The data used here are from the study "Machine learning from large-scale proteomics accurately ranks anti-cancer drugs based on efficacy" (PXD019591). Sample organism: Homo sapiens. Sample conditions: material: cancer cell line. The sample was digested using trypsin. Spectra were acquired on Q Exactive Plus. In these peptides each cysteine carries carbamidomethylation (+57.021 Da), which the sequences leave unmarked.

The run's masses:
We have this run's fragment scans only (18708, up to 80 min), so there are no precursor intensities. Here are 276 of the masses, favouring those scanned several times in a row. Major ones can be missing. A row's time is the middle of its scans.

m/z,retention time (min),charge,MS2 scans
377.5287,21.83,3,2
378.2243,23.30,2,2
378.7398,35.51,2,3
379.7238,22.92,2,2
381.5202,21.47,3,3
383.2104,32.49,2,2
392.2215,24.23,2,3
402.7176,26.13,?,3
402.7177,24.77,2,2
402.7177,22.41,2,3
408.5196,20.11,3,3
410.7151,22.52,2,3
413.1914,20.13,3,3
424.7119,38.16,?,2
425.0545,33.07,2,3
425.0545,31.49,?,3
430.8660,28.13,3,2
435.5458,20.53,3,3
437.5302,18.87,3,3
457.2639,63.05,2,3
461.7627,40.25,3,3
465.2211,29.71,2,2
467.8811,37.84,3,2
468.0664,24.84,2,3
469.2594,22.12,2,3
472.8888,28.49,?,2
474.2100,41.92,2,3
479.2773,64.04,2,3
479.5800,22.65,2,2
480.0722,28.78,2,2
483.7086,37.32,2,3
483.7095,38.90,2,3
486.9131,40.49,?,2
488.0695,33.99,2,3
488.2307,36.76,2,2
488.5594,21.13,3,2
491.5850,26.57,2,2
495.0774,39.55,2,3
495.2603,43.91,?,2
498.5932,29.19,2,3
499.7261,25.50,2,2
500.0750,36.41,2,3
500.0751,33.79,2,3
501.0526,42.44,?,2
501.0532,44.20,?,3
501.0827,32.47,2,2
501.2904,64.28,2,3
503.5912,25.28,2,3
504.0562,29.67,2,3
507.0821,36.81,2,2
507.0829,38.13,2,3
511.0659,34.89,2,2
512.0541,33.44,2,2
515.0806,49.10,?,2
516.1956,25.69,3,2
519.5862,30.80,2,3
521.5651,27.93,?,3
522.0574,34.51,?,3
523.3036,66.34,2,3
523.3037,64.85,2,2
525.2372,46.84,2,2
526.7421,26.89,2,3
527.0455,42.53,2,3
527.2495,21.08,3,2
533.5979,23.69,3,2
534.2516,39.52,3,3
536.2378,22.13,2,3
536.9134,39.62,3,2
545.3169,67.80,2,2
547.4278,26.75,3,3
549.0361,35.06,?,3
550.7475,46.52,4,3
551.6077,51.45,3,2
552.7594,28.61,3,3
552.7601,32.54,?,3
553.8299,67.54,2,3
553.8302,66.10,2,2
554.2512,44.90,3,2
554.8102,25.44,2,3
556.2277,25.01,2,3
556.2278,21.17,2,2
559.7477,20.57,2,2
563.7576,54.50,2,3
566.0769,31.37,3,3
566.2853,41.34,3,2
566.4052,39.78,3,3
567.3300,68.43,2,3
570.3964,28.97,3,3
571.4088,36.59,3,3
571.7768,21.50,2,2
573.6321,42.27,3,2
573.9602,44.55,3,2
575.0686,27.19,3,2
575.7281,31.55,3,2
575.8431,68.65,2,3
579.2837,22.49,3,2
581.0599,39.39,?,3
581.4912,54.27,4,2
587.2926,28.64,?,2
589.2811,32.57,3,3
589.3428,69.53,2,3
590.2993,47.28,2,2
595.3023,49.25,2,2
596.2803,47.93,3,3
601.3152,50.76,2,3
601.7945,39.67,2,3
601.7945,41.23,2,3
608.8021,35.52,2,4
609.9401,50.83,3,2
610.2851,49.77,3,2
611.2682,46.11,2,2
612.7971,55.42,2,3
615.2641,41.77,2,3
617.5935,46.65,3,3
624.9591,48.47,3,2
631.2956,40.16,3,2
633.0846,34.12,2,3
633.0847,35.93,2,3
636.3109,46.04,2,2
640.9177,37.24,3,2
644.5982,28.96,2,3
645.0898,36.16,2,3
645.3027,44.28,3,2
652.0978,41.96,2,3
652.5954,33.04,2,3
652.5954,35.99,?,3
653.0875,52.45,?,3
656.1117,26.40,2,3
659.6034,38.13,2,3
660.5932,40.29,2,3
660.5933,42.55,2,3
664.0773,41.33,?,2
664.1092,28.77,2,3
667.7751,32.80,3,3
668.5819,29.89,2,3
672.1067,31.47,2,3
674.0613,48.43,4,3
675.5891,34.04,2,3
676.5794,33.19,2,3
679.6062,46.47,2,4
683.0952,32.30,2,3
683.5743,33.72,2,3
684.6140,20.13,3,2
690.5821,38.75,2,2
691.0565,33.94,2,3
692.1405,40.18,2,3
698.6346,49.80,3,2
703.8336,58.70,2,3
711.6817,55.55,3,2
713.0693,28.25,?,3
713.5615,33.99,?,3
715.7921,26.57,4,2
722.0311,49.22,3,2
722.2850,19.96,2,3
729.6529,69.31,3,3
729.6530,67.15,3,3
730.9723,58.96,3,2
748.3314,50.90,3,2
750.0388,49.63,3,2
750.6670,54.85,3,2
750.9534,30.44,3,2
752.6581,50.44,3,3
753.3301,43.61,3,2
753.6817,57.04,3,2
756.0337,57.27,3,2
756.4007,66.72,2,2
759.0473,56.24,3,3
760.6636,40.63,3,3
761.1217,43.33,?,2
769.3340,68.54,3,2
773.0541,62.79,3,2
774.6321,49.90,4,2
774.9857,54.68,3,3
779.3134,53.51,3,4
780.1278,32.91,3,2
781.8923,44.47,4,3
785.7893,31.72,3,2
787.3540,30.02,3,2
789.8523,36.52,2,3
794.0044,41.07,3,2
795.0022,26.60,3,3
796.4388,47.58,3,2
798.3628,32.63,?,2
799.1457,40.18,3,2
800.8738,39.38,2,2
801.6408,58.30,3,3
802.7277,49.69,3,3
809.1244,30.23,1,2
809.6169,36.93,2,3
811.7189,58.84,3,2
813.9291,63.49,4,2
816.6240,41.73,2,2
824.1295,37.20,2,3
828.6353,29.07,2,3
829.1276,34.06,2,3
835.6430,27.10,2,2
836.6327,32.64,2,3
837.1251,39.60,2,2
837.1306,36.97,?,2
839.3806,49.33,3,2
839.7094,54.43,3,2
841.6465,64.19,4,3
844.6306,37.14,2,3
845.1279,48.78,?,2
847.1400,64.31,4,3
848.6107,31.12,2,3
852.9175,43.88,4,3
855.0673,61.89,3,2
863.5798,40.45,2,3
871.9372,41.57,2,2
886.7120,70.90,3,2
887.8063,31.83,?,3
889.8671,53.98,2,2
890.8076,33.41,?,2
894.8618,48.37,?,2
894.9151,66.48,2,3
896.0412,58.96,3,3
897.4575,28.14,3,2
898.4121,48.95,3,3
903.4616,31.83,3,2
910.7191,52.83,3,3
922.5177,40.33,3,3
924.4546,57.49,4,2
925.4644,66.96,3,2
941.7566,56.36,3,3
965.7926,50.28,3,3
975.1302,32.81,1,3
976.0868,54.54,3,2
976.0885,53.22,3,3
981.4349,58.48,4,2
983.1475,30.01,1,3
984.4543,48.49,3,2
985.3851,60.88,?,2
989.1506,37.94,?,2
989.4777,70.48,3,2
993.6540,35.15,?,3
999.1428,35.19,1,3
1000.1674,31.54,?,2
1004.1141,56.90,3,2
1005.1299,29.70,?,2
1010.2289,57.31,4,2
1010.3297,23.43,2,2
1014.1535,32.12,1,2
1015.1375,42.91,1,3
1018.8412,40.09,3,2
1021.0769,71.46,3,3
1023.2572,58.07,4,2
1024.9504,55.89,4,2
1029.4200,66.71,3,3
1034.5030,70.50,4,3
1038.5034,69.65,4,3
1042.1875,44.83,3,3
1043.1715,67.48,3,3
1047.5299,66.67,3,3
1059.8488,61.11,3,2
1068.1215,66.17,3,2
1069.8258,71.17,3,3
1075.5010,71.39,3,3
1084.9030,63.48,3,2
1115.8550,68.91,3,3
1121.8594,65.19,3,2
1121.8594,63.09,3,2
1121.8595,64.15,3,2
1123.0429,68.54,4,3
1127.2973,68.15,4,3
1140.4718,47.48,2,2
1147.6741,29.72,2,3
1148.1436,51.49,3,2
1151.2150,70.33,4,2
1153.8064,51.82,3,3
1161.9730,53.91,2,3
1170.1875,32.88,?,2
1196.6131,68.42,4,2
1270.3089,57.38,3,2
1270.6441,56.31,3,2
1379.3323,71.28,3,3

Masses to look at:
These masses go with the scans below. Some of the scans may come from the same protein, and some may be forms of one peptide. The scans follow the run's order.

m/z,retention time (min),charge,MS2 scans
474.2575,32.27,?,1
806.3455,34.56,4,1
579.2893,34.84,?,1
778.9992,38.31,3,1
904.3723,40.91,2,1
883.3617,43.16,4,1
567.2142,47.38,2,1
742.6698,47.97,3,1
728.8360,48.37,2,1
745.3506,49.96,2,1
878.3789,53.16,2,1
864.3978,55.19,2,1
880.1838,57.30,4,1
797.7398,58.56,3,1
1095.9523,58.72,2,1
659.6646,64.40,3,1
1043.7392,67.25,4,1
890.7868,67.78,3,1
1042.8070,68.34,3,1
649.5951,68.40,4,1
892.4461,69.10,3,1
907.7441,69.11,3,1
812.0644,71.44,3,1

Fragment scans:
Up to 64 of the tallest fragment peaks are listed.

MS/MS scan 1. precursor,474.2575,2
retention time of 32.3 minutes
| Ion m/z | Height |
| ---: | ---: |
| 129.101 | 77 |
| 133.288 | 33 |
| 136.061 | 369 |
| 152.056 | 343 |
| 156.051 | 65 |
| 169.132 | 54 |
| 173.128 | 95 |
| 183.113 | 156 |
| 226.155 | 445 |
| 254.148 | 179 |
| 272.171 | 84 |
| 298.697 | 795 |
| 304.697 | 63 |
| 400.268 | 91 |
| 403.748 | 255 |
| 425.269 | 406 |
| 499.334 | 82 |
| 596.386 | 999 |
What it could be: {"AS[Phospho]LPVKPR": "99%"}
Source protein: Ras association domain-containing protein 7 (RASSF7, Q02833)
Interpreted peaks: int KP (226.155) | b3-98 (254.148) | y2 (272.171) | y5^2 (298.697) | y3 (400.268) | p-98^2 (425.269) | y4 (499.334) | y5 (596.386)

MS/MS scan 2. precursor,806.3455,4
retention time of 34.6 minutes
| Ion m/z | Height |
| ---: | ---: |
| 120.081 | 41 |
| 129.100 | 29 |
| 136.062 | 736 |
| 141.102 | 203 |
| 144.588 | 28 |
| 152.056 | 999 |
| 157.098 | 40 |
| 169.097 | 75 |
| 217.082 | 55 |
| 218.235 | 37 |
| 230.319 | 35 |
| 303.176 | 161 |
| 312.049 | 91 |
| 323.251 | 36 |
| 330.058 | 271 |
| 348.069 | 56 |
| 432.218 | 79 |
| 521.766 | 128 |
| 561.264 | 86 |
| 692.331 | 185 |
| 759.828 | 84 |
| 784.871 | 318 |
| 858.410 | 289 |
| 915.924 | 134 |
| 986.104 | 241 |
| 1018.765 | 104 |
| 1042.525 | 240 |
What it could be: {"APSEEELHGDQTDFGQGSQS[Phospho]PQKQEEQR": "55%", "APSEEELHGDQTDFGQGS[Phospho]QSPQKQEEQR": "35%"}
Source protein: Protein phosphatase Slingshot homolog 3 (SSH3, Q8TE77)
Interpreted peaks (first sequence): imm. F (120.081) | a2 (141.102) | b2 (169.097) | int SE (217.082) | y2 (303.176) | y3 (432.218) | y8^2 (521.766) | y4 (561.264) | y12-98^2 (692.331) | y14-98^2 (784.871) | y15-98^2 (858.410) | y16-98^2 (915.924) | y26^3 (1018.765) | y8 (1042.525)

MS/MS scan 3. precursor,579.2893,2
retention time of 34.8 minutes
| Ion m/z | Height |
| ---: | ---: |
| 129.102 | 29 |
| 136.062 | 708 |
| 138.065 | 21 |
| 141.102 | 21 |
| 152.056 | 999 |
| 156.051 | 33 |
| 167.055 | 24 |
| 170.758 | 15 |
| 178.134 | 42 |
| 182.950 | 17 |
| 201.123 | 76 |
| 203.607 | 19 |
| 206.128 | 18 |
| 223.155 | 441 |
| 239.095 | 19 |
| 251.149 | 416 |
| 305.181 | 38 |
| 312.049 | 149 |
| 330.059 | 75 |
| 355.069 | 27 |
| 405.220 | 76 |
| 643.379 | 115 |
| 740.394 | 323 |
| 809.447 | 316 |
What it could be: {"HLPS[Phospho]PQLGTK": "90%"}
Source protein: Pleckstrin homology domain-containing family A member 4 (PLEKHA4, Q9H4M7)
Interpreted peaks: y1-18 (129.102) | a2 (223.155) | b2 (251.149) | y3 (305.181) | y6 (643.379) | y8-98 (809.447)

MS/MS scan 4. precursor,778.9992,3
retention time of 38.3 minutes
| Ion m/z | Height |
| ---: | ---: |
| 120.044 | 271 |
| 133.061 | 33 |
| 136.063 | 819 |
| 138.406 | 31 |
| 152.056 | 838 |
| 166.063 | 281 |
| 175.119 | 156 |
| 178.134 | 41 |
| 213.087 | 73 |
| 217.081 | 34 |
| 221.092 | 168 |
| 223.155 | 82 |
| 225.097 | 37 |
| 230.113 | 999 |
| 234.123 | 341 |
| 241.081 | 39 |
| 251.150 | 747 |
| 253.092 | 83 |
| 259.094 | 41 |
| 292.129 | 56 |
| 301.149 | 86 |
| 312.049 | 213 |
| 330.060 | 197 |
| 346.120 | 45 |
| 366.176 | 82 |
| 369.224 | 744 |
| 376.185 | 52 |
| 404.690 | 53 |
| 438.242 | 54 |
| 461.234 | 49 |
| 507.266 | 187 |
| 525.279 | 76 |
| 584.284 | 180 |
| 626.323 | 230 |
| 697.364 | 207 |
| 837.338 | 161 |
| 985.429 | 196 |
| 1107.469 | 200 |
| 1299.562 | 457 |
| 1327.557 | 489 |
What it could be: {"LHDFLAHSSEESEETSS[Phospho]PPR": "85%"}
Source protein: Transcriptional regulator ATRX (ATRX, P46100)
Interpreted peaks: y1 (175.119) | a2 (223.155) | b2 (251.150) | b3 (366.176) | y3 (369.224) | int DFL (376.185) | y4-98 (438.242) | b8^2 (461.234) | y5-98 (525.279) | b5 (626.323) | b6 (697.364)

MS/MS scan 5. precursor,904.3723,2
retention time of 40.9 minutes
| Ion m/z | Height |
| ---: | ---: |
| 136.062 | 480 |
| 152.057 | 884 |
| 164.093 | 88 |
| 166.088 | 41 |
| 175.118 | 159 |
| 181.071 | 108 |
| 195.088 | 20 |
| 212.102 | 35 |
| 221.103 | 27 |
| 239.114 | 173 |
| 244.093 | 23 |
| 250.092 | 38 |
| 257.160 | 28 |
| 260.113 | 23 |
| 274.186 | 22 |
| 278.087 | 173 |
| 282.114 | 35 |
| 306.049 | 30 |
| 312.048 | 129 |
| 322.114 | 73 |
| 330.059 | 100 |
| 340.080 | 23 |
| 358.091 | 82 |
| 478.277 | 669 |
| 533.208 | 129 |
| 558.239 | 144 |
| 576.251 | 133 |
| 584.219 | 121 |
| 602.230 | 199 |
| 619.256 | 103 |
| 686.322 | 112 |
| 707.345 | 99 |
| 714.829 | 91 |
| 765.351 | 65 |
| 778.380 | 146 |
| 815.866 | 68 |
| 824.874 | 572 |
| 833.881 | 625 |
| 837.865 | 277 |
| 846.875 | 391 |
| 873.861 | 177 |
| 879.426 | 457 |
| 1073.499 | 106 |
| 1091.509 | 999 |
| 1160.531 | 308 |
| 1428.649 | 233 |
What it could be: none found

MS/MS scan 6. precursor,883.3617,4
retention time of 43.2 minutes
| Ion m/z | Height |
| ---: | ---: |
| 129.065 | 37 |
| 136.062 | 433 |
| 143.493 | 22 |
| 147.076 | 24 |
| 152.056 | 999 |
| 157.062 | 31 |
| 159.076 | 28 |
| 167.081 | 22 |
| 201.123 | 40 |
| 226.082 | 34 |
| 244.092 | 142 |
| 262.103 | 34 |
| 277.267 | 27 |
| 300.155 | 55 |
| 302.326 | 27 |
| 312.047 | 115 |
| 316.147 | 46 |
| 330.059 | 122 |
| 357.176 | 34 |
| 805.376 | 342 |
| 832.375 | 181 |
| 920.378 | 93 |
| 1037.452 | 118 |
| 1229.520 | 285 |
What it could be: {"SSSLDALDADS[Phospho]EGEGHSEPSHICYTPGSQSSSR": "35%", "SS[Phospho]SLDALDADSEGEGHSEPSHICYTPGSQSSSR": "5%", "S[Phospho]SSLDALDADSEGEGHSEPSHICYTPGSQSSSR": "5%"}
Source protein: Rho guanine nucleotide exchange factor 28 (ARHGEF28, Q8N1W1), if the peptide is right
Interpreted peaks (first sequence): a2 (147.076) | b2-18 (157.062) | b3-18 (244.092) | b3 (262.103) | int LDA (300.155) | int SLD (316.147) | b4-18 (357.176) | y8 (805.376) | y15^2 (832.375) | y19^2 (1037.452) | y11 (1229.520)

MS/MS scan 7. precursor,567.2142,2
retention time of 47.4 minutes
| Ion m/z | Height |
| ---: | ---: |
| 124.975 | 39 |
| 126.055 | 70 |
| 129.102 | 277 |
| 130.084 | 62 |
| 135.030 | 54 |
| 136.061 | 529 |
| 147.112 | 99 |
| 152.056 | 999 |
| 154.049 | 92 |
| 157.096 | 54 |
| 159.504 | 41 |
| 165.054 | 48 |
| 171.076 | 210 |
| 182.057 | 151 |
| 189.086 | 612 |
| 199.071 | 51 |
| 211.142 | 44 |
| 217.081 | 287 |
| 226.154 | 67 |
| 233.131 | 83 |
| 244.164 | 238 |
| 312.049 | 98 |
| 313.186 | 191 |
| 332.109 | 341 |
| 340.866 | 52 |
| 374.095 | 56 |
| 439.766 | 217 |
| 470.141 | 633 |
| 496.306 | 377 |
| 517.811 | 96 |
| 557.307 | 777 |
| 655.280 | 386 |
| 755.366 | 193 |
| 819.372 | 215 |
What it could be: {"SEDM[Oxidation]PFS[Phospho]PK": "99%"}
Source protein: TP53-binding protein 1 (TP53BP1, Q12888)
Interpreted peaks: y1-18 (129.102) | y1-17 (130.084) | y1 (147.112) | a2 (189.086) | b2-18 (199.071) | b2 (217.081) | y2-18 (226.154) | y2 (244.164) | y3-98 (313.186) | b3 (332.109) | y5-98 (557.307) | y5 (655.280) | y7-98 (819.372)

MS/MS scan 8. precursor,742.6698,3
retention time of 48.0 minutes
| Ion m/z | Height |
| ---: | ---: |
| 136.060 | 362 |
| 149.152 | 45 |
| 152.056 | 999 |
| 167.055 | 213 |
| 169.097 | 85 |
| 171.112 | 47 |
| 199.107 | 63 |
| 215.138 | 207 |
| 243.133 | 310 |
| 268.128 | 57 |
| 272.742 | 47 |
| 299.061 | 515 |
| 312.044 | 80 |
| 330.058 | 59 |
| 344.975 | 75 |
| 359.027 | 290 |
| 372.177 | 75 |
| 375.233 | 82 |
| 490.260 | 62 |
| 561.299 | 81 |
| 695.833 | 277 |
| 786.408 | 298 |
What it could be: {"LEEPTPAPSTSYS[Phospho]PQADSLR": "75%", "LEEPTPAPSTS[Phospho]YSPQADSLR": "10%"}
Source protein: Tight junction protein 1 (TJP1, Q07157), if the peptide is right
Interpreted peaks (first sequence): a2 (215.138) | b2 (243.133) | b3 (372.177) | y3 (375.233) | y4 (490.260) | y5 (561.299) | y13-98^2 (695.833) | y7 (786.408)

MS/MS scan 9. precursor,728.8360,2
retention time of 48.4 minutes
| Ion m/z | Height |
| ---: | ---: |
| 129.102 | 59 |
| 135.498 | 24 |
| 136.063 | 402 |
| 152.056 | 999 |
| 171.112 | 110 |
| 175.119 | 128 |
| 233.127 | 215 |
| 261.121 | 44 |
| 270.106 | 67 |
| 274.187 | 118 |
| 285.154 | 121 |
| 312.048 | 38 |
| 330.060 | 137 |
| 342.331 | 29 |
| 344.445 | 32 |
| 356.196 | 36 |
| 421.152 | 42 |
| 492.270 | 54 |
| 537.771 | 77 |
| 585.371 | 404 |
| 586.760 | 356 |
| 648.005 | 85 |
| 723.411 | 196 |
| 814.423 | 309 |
What it could be: {"LGNPYCS[Phospho]PTLVR": "99%"}
Source protein: SH2 domain-containing protein 5 (SH2D5, Q6ZV89)
Interpreted peaks: b2 (171.112) | y1 (175.119) | y2 (274.187) | b3 (285.154) | int PYC (421.152) | y9-98^2 (537.771) | y5 (585.371) | y9^2 (586.760) | y7-98 (814.423)

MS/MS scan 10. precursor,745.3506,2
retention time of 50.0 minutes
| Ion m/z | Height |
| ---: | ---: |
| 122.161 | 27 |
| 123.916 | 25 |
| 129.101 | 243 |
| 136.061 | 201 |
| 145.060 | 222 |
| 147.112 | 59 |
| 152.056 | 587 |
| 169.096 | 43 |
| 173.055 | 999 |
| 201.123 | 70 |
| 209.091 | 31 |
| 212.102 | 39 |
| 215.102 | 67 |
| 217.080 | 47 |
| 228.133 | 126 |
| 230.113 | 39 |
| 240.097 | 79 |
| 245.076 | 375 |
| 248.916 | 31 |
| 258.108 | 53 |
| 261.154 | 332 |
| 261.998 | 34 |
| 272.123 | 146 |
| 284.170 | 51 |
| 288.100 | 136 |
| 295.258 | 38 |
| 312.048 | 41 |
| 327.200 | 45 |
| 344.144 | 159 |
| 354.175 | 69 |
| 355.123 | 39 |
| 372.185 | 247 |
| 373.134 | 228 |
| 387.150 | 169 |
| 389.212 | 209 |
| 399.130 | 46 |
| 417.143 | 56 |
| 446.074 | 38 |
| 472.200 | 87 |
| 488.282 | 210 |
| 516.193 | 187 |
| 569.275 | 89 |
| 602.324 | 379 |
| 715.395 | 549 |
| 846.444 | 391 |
What it could be: no confident match

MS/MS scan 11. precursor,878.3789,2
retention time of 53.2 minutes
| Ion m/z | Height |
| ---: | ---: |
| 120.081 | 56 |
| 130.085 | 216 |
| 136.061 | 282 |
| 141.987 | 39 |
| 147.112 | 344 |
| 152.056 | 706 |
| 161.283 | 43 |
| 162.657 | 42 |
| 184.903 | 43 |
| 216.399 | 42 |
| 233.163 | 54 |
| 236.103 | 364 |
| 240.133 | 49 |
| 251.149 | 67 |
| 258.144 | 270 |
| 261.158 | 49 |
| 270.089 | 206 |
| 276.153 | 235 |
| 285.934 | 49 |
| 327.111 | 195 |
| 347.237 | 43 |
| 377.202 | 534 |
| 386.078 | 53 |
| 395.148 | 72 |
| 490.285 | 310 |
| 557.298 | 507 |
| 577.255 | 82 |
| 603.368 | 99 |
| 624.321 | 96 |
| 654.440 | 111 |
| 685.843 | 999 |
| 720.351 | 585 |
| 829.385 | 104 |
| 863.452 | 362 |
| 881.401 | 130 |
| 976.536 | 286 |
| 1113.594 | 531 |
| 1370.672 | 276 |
What it could be: {"MSS[Phospho]PCHIEMILTEK": "98%"}
Source protein: Large ribosomal subunit protein uL22 (RPL17, P18621)
Interpreted peaks: y1-17 (130.085) | y1 (147.112) | int HI (251.149) | y2-18 (258.144) | y2 (276.153) | y3 (377.202) | b3 (386.078) | int PCH (395.148) | y4 (490.285) | y9^2 (557.298) | y5 (603.368) | y11^2 (685.843) | y12-98^2 (720.351) | p-98^2 (829.385) | y7 (863.452) | y8 (976.536) | y9 (1113.594) | y11 (1370.672)

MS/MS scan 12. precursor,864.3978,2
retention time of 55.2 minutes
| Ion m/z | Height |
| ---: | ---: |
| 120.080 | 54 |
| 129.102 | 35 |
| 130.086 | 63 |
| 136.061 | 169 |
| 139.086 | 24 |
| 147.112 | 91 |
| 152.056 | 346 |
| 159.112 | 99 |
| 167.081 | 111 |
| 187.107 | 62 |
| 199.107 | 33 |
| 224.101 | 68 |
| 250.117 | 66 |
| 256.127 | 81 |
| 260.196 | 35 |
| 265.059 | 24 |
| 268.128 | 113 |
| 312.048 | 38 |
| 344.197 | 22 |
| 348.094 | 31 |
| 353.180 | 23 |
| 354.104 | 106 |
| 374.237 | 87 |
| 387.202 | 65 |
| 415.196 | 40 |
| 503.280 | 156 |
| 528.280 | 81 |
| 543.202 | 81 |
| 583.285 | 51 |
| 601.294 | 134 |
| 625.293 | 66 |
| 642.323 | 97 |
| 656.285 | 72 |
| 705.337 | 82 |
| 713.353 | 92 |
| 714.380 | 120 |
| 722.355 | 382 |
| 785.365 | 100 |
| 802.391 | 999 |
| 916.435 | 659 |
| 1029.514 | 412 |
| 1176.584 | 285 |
What it could be: {"SVS[Phospho]PTFLNPSDENLK": "99%"}
Source protein: A-kinase anchor protein 11 (AKAP11, Q9UKA4)
Interpreted peaks: imm. F (120.080) | y1-18 (129.102) | y1-17 (130.086) | y1 (147.112) | a2 (159.112) | b2 (187.107) | int PT (199.107) | b3-98 (256.127) | y2 (260.196) | int S[Phospho]P (265.059) | b4-98 (353.180) | b3 (354.104) | y3 (374.237) | y4 (503.280) | int PSDEN (543.202) | b6-98 (601.294) | int PSDENL (656.285) | y6 (705.337) | b7-98 (714.380) | y13-98^2 (722.355) | y7-17 (785.365) | y7 (802.391) | y8 (916.435) | y9 (1029.514) | y10 (1176.584)

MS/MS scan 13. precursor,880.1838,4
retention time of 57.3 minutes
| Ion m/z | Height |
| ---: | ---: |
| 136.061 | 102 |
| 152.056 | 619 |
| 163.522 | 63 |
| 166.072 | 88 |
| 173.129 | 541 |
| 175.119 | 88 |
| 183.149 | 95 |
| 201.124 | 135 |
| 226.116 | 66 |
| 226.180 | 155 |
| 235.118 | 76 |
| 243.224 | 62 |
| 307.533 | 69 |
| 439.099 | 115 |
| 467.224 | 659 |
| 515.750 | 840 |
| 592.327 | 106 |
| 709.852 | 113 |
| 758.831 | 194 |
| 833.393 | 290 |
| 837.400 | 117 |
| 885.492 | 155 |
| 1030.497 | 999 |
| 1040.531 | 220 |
What it could be: not identified

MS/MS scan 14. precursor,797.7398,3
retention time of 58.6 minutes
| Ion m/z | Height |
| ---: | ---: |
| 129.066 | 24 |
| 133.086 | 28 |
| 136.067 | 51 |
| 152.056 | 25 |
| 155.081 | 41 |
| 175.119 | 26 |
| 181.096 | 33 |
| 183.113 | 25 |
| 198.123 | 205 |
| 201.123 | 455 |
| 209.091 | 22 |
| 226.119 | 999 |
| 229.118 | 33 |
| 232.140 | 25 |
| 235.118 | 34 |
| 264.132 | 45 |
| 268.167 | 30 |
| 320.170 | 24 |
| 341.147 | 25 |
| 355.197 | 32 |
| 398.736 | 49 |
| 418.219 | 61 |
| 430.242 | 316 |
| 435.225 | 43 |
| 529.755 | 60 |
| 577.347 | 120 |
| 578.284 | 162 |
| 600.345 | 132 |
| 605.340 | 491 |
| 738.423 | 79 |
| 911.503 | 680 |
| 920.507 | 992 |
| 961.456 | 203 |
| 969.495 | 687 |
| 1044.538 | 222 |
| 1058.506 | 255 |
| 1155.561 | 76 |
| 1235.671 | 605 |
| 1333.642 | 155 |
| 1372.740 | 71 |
What it could be: {"DIPQPGLSLHPSSS[Phospho]VPVGLPTGR": "40%", "DIPQPGLSLHPSS[Phospho]SVPVGLPTGR": "35%", "DIPQPGLSLHPS[Phospho]SSVPVGLPTGR": "15%"}
Source protein: Rho guanine nucleotide exchange factor 28 (ARHGEF28, Q8N1W1)
Interpreted peaks (first sequence): int PG (155.081) | y1 (175.119) | int PQ-28 (198.123) | a2 (201.123) | int PQ (226.119) | b2 (229.118) | y2 (232.140) | int HP (235.118) | int PGL (268.167) | int PGLS (355.197) | y8^2 (398.736) | y4 (430.242) | y6 (600.345) | int PGLSLH (605.340) | y19-98^2 (920.507) | y19^2 (969.495) | y13-98 (1235.671) | y13 (1333.642) | y14-98 (1372.740)

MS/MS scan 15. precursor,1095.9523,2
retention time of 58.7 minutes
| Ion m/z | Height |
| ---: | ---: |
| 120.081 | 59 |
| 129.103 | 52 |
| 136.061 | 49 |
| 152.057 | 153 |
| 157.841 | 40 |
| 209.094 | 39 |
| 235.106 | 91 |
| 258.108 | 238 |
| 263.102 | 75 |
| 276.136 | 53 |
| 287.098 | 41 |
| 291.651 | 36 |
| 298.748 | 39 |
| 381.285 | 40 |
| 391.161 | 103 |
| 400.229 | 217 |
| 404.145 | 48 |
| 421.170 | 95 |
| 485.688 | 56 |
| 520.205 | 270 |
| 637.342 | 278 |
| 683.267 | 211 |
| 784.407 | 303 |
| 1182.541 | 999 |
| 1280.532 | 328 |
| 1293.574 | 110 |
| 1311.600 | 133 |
What it could be: {"DFQEYVEPGEDFPAS[Phospho]PQR": "99%"}
Source protein: Cytoplasmic dynein 1 light intermediate chain 1 (DYNC1LI1, Q9Y6G9)
Interpreted peaks: imm. F (120.081) | a2 (235.106) | int QE (258.108) | b2 (263.102) | int FQ (276.136) | b3 (391.161) | y3 (400.229) | int QEY (421.170) | b4 (520.205) | y6-98 (637.342) | b5 (683.267) | y7-98 (784.407) | y11-98 (1182.541) | y11 (1280.532) | y12-98 (1311.600)

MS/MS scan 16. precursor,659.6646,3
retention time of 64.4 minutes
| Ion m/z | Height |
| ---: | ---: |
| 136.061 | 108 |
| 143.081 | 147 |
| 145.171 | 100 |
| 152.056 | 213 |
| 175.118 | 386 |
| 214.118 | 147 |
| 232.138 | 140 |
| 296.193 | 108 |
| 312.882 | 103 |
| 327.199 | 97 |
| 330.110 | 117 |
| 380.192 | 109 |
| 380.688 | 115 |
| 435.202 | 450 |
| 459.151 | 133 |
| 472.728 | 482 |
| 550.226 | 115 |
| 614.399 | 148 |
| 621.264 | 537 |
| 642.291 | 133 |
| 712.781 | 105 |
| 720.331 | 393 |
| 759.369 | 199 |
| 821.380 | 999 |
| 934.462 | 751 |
What it could be: {"QM[Oxidation]AEIAVNAVLTVADMER": "90%"}
Source protein: T-complex protein 1 subunit epsilon (CCT5, P48643)
Interpreted peaks: y1 (175.118) | int VN (214.118) | b3-17 (330.110) | y3 (435.202) | b4-17 (459.151) | y4 (550.226) | y5 (621.264) | b6-18 (642.291) | y6 (720.331) | b7 (759.369) | y7 (821.380) | y8 (934.462)

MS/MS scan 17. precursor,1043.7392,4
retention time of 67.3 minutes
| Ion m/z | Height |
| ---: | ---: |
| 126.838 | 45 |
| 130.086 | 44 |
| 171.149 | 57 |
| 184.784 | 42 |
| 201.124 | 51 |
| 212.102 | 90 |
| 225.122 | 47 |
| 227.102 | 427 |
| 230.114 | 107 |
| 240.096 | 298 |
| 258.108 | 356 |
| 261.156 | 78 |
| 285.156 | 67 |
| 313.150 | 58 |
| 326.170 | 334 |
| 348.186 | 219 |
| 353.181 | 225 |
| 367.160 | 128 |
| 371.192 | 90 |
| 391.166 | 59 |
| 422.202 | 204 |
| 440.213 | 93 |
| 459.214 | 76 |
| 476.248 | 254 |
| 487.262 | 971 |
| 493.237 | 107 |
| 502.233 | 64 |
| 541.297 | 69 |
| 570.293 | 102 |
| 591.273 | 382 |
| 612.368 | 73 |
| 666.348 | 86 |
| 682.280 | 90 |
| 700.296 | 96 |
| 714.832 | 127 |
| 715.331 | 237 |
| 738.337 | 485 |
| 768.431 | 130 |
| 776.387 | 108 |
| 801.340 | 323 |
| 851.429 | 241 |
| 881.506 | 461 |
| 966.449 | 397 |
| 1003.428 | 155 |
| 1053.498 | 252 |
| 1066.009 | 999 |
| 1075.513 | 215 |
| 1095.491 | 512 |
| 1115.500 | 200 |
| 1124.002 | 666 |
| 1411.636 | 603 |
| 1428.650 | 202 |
What it could be: {"EQLSAQELM[Oxidation]ESGLQIQKS[Phospho]PEPEVLSTQEDLFDQSNK": "60%", "EQLSAQELM[Oxidation]ES[Phospho]GLQIQKSPEPEVLSTQEDLFDQSNK": "20%", "EQLS[Phospho]AQELM[Oxidation]ESGLQIQKSPEPEVLSTQEDLFDQSNK": "10%"}
Source protein: TP53-binding protein 1 (TP53BP1, Q12888)
Interpreted peaks (first sequence): y1-17 (130.086) | a2 (230.114) | b2-18 (240.096) | b2 (258.108) | y2 (261.156) | int PEV (326.170) | y3 (348.186) | b3-18 (353.181) | b3 (371.192) | b4-18 (440.213) | y4-17 (459.214) | y4 (476.248) | y5 (591.273) | y6 (738.337) | y7 (851.429) | y8 (966.449) | y9 (1095.491) | y12 (1411.636)

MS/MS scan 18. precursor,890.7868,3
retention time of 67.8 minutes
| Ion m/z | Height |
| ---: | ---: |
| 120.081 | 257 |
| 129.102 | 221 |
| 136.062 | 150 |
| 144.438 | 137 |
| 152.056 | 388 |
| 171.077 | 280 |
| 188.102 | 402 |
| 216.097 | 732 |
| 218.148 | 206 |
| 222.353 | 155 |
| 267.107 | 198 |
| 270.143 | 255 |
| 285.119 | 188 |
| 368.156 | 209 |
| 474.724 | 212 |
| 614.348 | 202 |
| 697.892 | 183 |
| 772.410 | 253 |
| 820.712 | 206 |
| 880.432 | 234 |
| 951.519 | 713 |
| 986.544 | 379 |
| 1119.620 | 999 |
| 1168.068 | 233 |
What it could be: {"NTSTVVS[Phospho]PSLLEKDPAFQMITIAK": "40%", "NTSTVVSPS[Phospho]LLEKDPAFQMITIAK": "10%", "NTS[Phospho]TVVSPSLLEKDPAFQMITIAK": "5%"}
Source protein: Syntaxin-binding protein 4 (STXBP4, Q6ZWJ1), if the peptide is right
Interpreted peaks (first sequence): imm. F (120.081) | y1-18 (129.102) | a2 (188.102) | b2 (216.097) | y2 (218.148) | b3-18 (285.119) | y8 (951.519) | y10 (1119.620)

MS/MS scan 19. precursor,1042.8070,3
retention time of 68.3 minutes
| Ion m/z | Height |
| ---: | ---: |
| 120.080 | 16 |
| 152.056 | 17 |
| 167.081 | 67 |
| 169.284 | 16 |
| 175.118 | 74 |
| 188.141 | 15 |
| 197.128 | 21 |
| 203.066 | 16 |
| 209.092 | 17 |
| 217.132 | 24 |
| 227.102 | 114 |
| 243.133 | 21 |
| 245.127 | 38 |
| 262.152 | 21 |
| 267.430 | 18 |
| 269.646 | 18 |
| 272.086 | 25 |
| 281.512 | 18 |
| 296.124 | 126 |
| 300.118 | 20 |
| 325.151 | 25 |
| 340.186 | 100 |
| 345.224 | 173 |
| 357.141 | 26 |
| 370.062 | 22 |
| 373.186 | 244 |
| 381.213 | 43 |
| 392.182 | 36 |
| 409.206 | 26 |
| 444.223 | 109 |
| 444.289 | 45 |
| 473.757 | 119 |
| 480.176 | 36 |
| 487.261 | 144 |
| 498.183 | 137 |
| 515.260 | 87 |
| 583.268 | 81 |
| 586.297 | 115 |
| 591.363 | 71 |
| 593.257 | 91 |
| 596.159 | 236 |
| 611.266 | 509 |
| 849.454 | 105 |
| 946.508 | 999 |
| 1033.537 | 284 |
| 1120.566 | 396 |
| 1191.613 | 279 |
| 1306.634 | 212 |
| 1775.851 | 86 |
What it could be: {"SDS[Phospho]PEIPFQAAAGPSDGLDASSPGNSFVGLR": "98%"}
Source protein: TP53-binding protein 1 (TP53BP1, Q12888)
Interpreted peaks: imm. F (120.080) | y1 (175.118) | b2 (203.066) | int PE-18 (209.092) | int PF-28 (217.132) | int PE (227.102) | int EI (243.133) | int PF (245.127) | b3-98 (272.086) | int PSD (300.118) | int PEI (340.186) | y3 (345.224) | int GPSD (357.141) | b3 (370.062) | int PFQ (373.186) | int PFQA (444.223) | y4 (444.289) | y9^2 (473.757) | b5-98 (498.183) | int PFQAA (515.260) | int PFQAAA (586.297) | y5 (591.363) | b5 (596.159) | b6-98 (611.266) | y8 (849.454) | y9 (946.508) | y10 (1033.537) | y11 (1120.566) | y12 (1191.613) | y13 (1306.634) | y18 (1775.851)

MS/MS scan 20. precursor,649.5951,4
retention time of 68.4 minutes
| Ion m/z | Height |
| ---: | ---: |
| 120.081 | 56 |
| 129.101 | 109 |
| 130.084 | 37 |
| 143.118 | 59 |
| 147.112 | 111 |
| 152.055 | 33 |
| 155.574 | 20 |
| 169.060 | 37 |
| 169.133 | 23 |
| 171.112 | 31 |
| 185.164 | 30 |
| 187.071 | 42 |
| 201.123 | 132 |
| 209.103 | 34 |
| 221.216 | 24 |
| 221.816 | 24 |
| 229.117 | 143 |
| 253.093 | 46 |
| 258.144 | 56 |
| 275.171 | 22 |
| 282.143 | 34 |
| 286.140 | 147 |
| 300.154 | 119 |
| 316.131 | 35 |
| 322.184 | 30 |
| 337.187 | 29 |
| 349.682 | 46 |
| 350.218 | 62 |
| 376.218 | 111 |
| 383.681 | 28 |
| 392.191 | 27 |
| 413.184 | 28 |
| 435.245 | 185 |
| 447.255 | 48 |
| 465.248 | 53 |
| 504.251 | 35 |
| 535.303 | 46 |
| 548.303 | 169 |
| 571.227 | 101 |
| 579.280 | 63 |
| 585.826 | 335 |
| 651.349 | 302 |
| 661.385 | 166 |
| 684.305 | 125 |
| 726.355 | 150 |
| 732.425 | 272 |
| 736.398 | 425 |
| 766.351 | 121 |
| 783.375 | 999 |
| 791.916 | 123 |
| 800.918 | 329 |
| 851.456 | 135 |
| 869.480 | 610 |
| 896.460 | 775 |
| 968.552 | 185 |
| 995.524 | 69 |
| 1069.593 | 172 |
What it could be: {"VIHDNFGIVEGLMTTVHAITATQK": "99%"}
Source protein: Glyceraldehyde-3-phosphate dehydrogenase (GAPDH, P04406)
Interpreted peaks: imm. F (120.081) | y1-18 (129.101) | y1-17 (130.084) | int GI-28 (143.118) | y1 (147.112) | int EG-18 (169.060) | int GI (171.112) | a2 (185.164) | int EG (187.071) | int TV (201.123) | int HA (209.103) | int VE (229.117) | int HD (253.093) | y2-17 (258.144) | y2 (275.171) | int EGL-18 (282.143) | int VEG (286.140) | int EGL (300.154) | int HAI (322.184) | b3 (350.218) | y3 (376.218) | b7-17^2 (383.681) | b7^2 (392.191) | y8^2 (435.245) | y4 (447.255) | b4 (465.248) | y10^2 (535.303) | y5 (548.303) | y11^2 (585.826) | y12^2 (651.349) | y6 (661.385) | b6 (726.355) | y7 (732.425) | y14^2 (736.398) | b7-17 (766.351) | b7 (783.375) | y15-18^2 (791.916) | y15^2 (800.918) | y8 (869.480) | b8 (896.460) | y9 (968.552) | b9 (995.524) | y10 (1069.593)

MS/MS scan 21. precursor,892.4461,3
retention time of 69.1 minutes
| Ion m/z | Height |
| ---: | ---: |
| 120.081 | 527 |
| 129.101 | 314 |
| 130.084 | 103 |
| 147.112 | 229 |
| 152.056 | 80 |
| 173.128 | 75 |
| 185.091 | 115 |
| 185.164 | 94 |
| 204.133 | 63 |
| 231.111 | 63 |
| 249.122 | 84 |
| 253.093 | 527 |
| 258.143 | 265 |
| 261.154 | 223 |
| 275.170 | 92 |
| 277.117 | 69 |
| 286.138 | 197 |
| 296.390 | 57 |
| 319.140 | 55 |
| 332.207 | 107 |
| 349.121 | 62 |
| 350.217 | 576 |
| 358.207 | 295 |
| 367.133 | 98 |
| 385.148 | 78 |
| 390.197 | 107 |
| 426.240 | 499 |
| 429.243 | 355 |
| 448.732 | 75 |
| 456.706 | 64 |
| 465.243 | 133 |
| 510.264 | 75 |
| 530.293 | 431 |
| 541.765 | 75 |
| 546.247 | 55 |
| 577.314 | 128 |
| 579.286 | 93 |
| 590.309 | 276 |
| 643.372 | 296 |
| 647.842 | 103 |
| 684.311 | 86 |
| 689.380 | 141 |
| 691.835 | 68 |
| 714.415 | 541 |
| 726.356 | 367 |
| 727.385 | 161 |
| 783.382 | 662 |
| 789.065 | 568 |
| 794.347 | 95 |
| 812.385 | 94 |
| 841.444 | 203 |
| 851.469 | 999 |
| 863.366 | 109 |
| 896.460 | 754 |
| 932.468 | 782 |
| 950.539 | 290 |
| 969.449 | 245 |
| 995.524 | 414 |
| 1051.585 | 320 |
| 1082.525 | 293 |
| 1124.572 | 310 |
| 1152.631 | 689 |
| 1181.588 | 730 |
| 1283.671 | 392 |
Relative to scan 20, this peptide measures about 79.97 Da heavier. Recurring here: that scan's b3, b4, b6, b7, b8, b9, y1 and y2. Moved by the same mass: scan 20's y7 to 812.385.
What it could be: {"VIHDNFGIVEGLMTTVHAITAT[Phospho]QK": "95%"}
Source protein: Glyceraldehyde-3-phosphate dehydrogenase (GAPDH, P04406)
Interpreted peaks: imm. F (120.081) | y1-18 (129.101) | y1-17 (130.084) | y1 (147.112) | a2 (185.164) | int HD (253.093) | y2-17 (258.143) | y2 (275.170) | int VEG (286.138) | int NFG (319.140) | b3-18 (332.207) | b3 (350.217) | y3-98 (358.207) | int HDN (367.133) | y8-98^2 (426.240) | y4-98 (429.243) | b8^2 (448.732) | b4 (465.243) | y5-98 (530.293) | b5 (579.286) | y6-98 (643.372) | b12^2 (647.842) | y7-98 (714.415) | b6 (726.356) | y14-98^2 (727.385) | b7 (783.382) | y7 (812.385) | y16-98^2 (841.444) | y8-98 (851.469) | b8 (896.460) | b17^2 (932.468) | y9-98 (950.539) | b9 (995.524) | y10-98 (1051.585) | b10 (1124.572) | y11-98 (1152.631) | b11 (1181.588) | y12-98 (1283.671)

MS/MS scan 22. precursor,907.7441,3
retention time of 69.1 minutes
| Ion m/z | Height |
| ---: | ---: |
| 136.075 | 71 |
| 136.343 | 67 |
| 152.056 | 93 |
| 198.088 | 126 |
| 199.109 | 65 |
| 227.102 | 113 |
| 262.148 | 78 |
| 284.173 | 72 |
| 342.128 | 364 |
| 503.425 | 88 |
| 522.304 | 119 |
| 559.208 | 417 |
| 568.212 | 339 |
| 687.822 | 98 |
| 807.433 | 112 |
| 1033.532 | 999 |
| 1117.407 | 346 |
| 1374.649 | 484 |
What it could be: {"HNS[Phospho]WDTVNTVLPEDPEVADLFSR": "55%", "HNSWDT[Phospho]VNTVLPEDPEVADLFSR": "30%"}
Source protein: Ankyrin repeat and BTB/POZ domain-containing protein 2 (ABTB2, Q8N961)
Interpreted peaks (first sequence): int PE-28 (199.109) | int PE (227.102) | y2 (262.148) | int PED (342.128) | y4 (522.304) | b9-18^2 (559.208) | b9^2 (568.212) | y12^2 (687.822) | y7 (807.433) | y9 (1033.532) | b9-18 (1117.407) | y12 (1374.649)

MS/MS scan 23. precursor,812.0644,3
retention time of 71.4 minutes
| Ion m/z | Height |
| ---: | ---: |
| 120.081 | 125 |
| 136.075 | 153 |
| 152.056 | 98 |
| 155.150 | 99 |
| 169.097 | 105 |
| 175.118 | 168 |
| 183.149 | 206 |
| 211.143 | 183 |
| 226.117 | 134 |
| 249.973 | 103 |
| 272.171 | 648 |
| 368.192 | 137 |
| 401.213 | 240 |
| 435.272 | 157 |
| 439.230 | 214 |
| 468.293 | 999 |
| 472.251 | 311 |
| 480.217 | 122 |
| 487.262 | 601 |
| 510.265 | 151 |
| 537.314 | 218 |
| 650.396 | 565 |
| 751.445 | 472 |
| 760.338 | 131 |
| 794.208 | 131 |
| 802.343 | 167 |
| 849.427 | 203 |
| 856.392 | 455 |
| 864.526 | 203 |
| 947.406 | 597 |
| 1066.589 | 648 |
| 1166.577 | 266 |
What it could be: {"GPAAAAAGYGCPLLSDLTLS[Phospho]PVPR": "99%"}
Source protein: Transcription factor Gibbin (AHDC1, Q5TGY3)
Interpreted peaks: imm. Y (136.075) | int PA (169.097) | y1 (175.118) | int PL-28 (183.149) | int PL (211.143) | b3 (226.117) | y2 (272.171) | b5 (368.192) | b6 (439.230) | y4 (468.293) | b7 (510.265) | y5-98 (537.314) | y6-98 (650.396) | y7-98 (751.445) | y7 (849.427) | y8-98 (864.526) | b11 (947.406) | y10-98 (1066.589)

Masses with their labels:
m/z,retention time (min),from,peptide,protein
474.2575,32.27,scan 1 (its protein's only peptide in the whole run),AS[Phospho]LPVKPR,RASSF7 (rests on one peptide)
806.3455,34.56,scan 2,APSEEELHGDQTDFGQGSQS[Phospho]PQKQEEQR (site uncertain),SSH3
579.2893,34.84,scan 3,HLPS[Phospho]PQLGTK,PLEKHA4
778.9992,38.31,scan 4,LHDFLAHSSEESEETSS[Phospho]PPR,ATRX
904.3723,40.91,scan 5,unassigned,-
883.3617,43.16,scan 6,SSSLDALDADS[Phospho]EGEGHSEPSHICYTPGSQSSSR (only a guess),"ARHGEF28, if the peptide is right"
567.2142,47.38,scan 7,SEDM[Oxidation]PFS[Phospho]PK,TP53BP1
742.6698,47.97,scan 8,LEEPTPAPSTSYS[Phospho]PQADSLR (uncertain),"TJP1, if the peptide is right"
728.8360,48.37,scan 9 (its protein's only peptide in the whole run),LGNPYCS[Phospho]PTLVR,SH2D5 (rests on one peptide)
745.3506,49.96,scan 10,unassigned,-
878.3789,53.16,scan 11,MSS[Phospho]PCHIEMILTEK,RPL17
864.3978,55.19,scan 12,SVS[Phospho]PTFLNPSDENLK,AKAP11
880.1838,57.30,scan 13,unassigned,-
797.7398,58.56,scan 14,DIPQPGLSLHPSSS[Phospho]VPVGLPTGR (site uncertain),ARHGEF28
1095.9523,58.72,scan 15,DFQEYVEPGEDFPAS[Phospho]PQR,DYNC1LI1
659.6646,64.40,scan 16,QM[Oxidation]AEIAVNAVLTVADMER,CCT5
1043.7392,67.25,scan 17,EQLSAQELM[Oxidation]ESGLQIQKS[Phospho]PEPEVLSTQEDLFDQSNK (site uncertain),TP53BP1
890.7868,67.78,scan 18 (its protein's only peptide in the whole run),NTSTVVS[Phospho]PSLLEKDPAFQMITIAK (only a guess),"STXBP4, if the peptide is right (rests on one peptide)"
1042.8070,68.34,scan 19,SDS[Phospho]PEIPFQAAAGPSDGLDASSPGNSFVGLR,TP53BP1
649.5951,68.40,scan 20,VIHDNFGIVEGLMTTVHAITATQK,GAPDH
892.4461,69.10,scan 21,VIHDNFGIVEGLMTTVHAITAT[Phospho]QK,GAPDH
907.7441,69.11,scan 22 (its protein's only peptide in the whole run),HNS[Phospho]WDTVNTVLPEDPEVADLFSR (site uncertain),ABTB2 (rests on one peptide)
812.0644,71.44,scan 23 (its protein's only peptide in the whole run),GPAAAAAGYGCPLLSDLTLS[Phospho]PVPR,AHDC1 (rests on one peptide)

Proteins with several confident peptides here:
- Scans 7, 17 and 19: 3 peptides of TP53-binding protein 1 (TP53BP1, Q12888). These scans cover residues 259-267, 277-312 and 1460-1490 of its 1972 residues.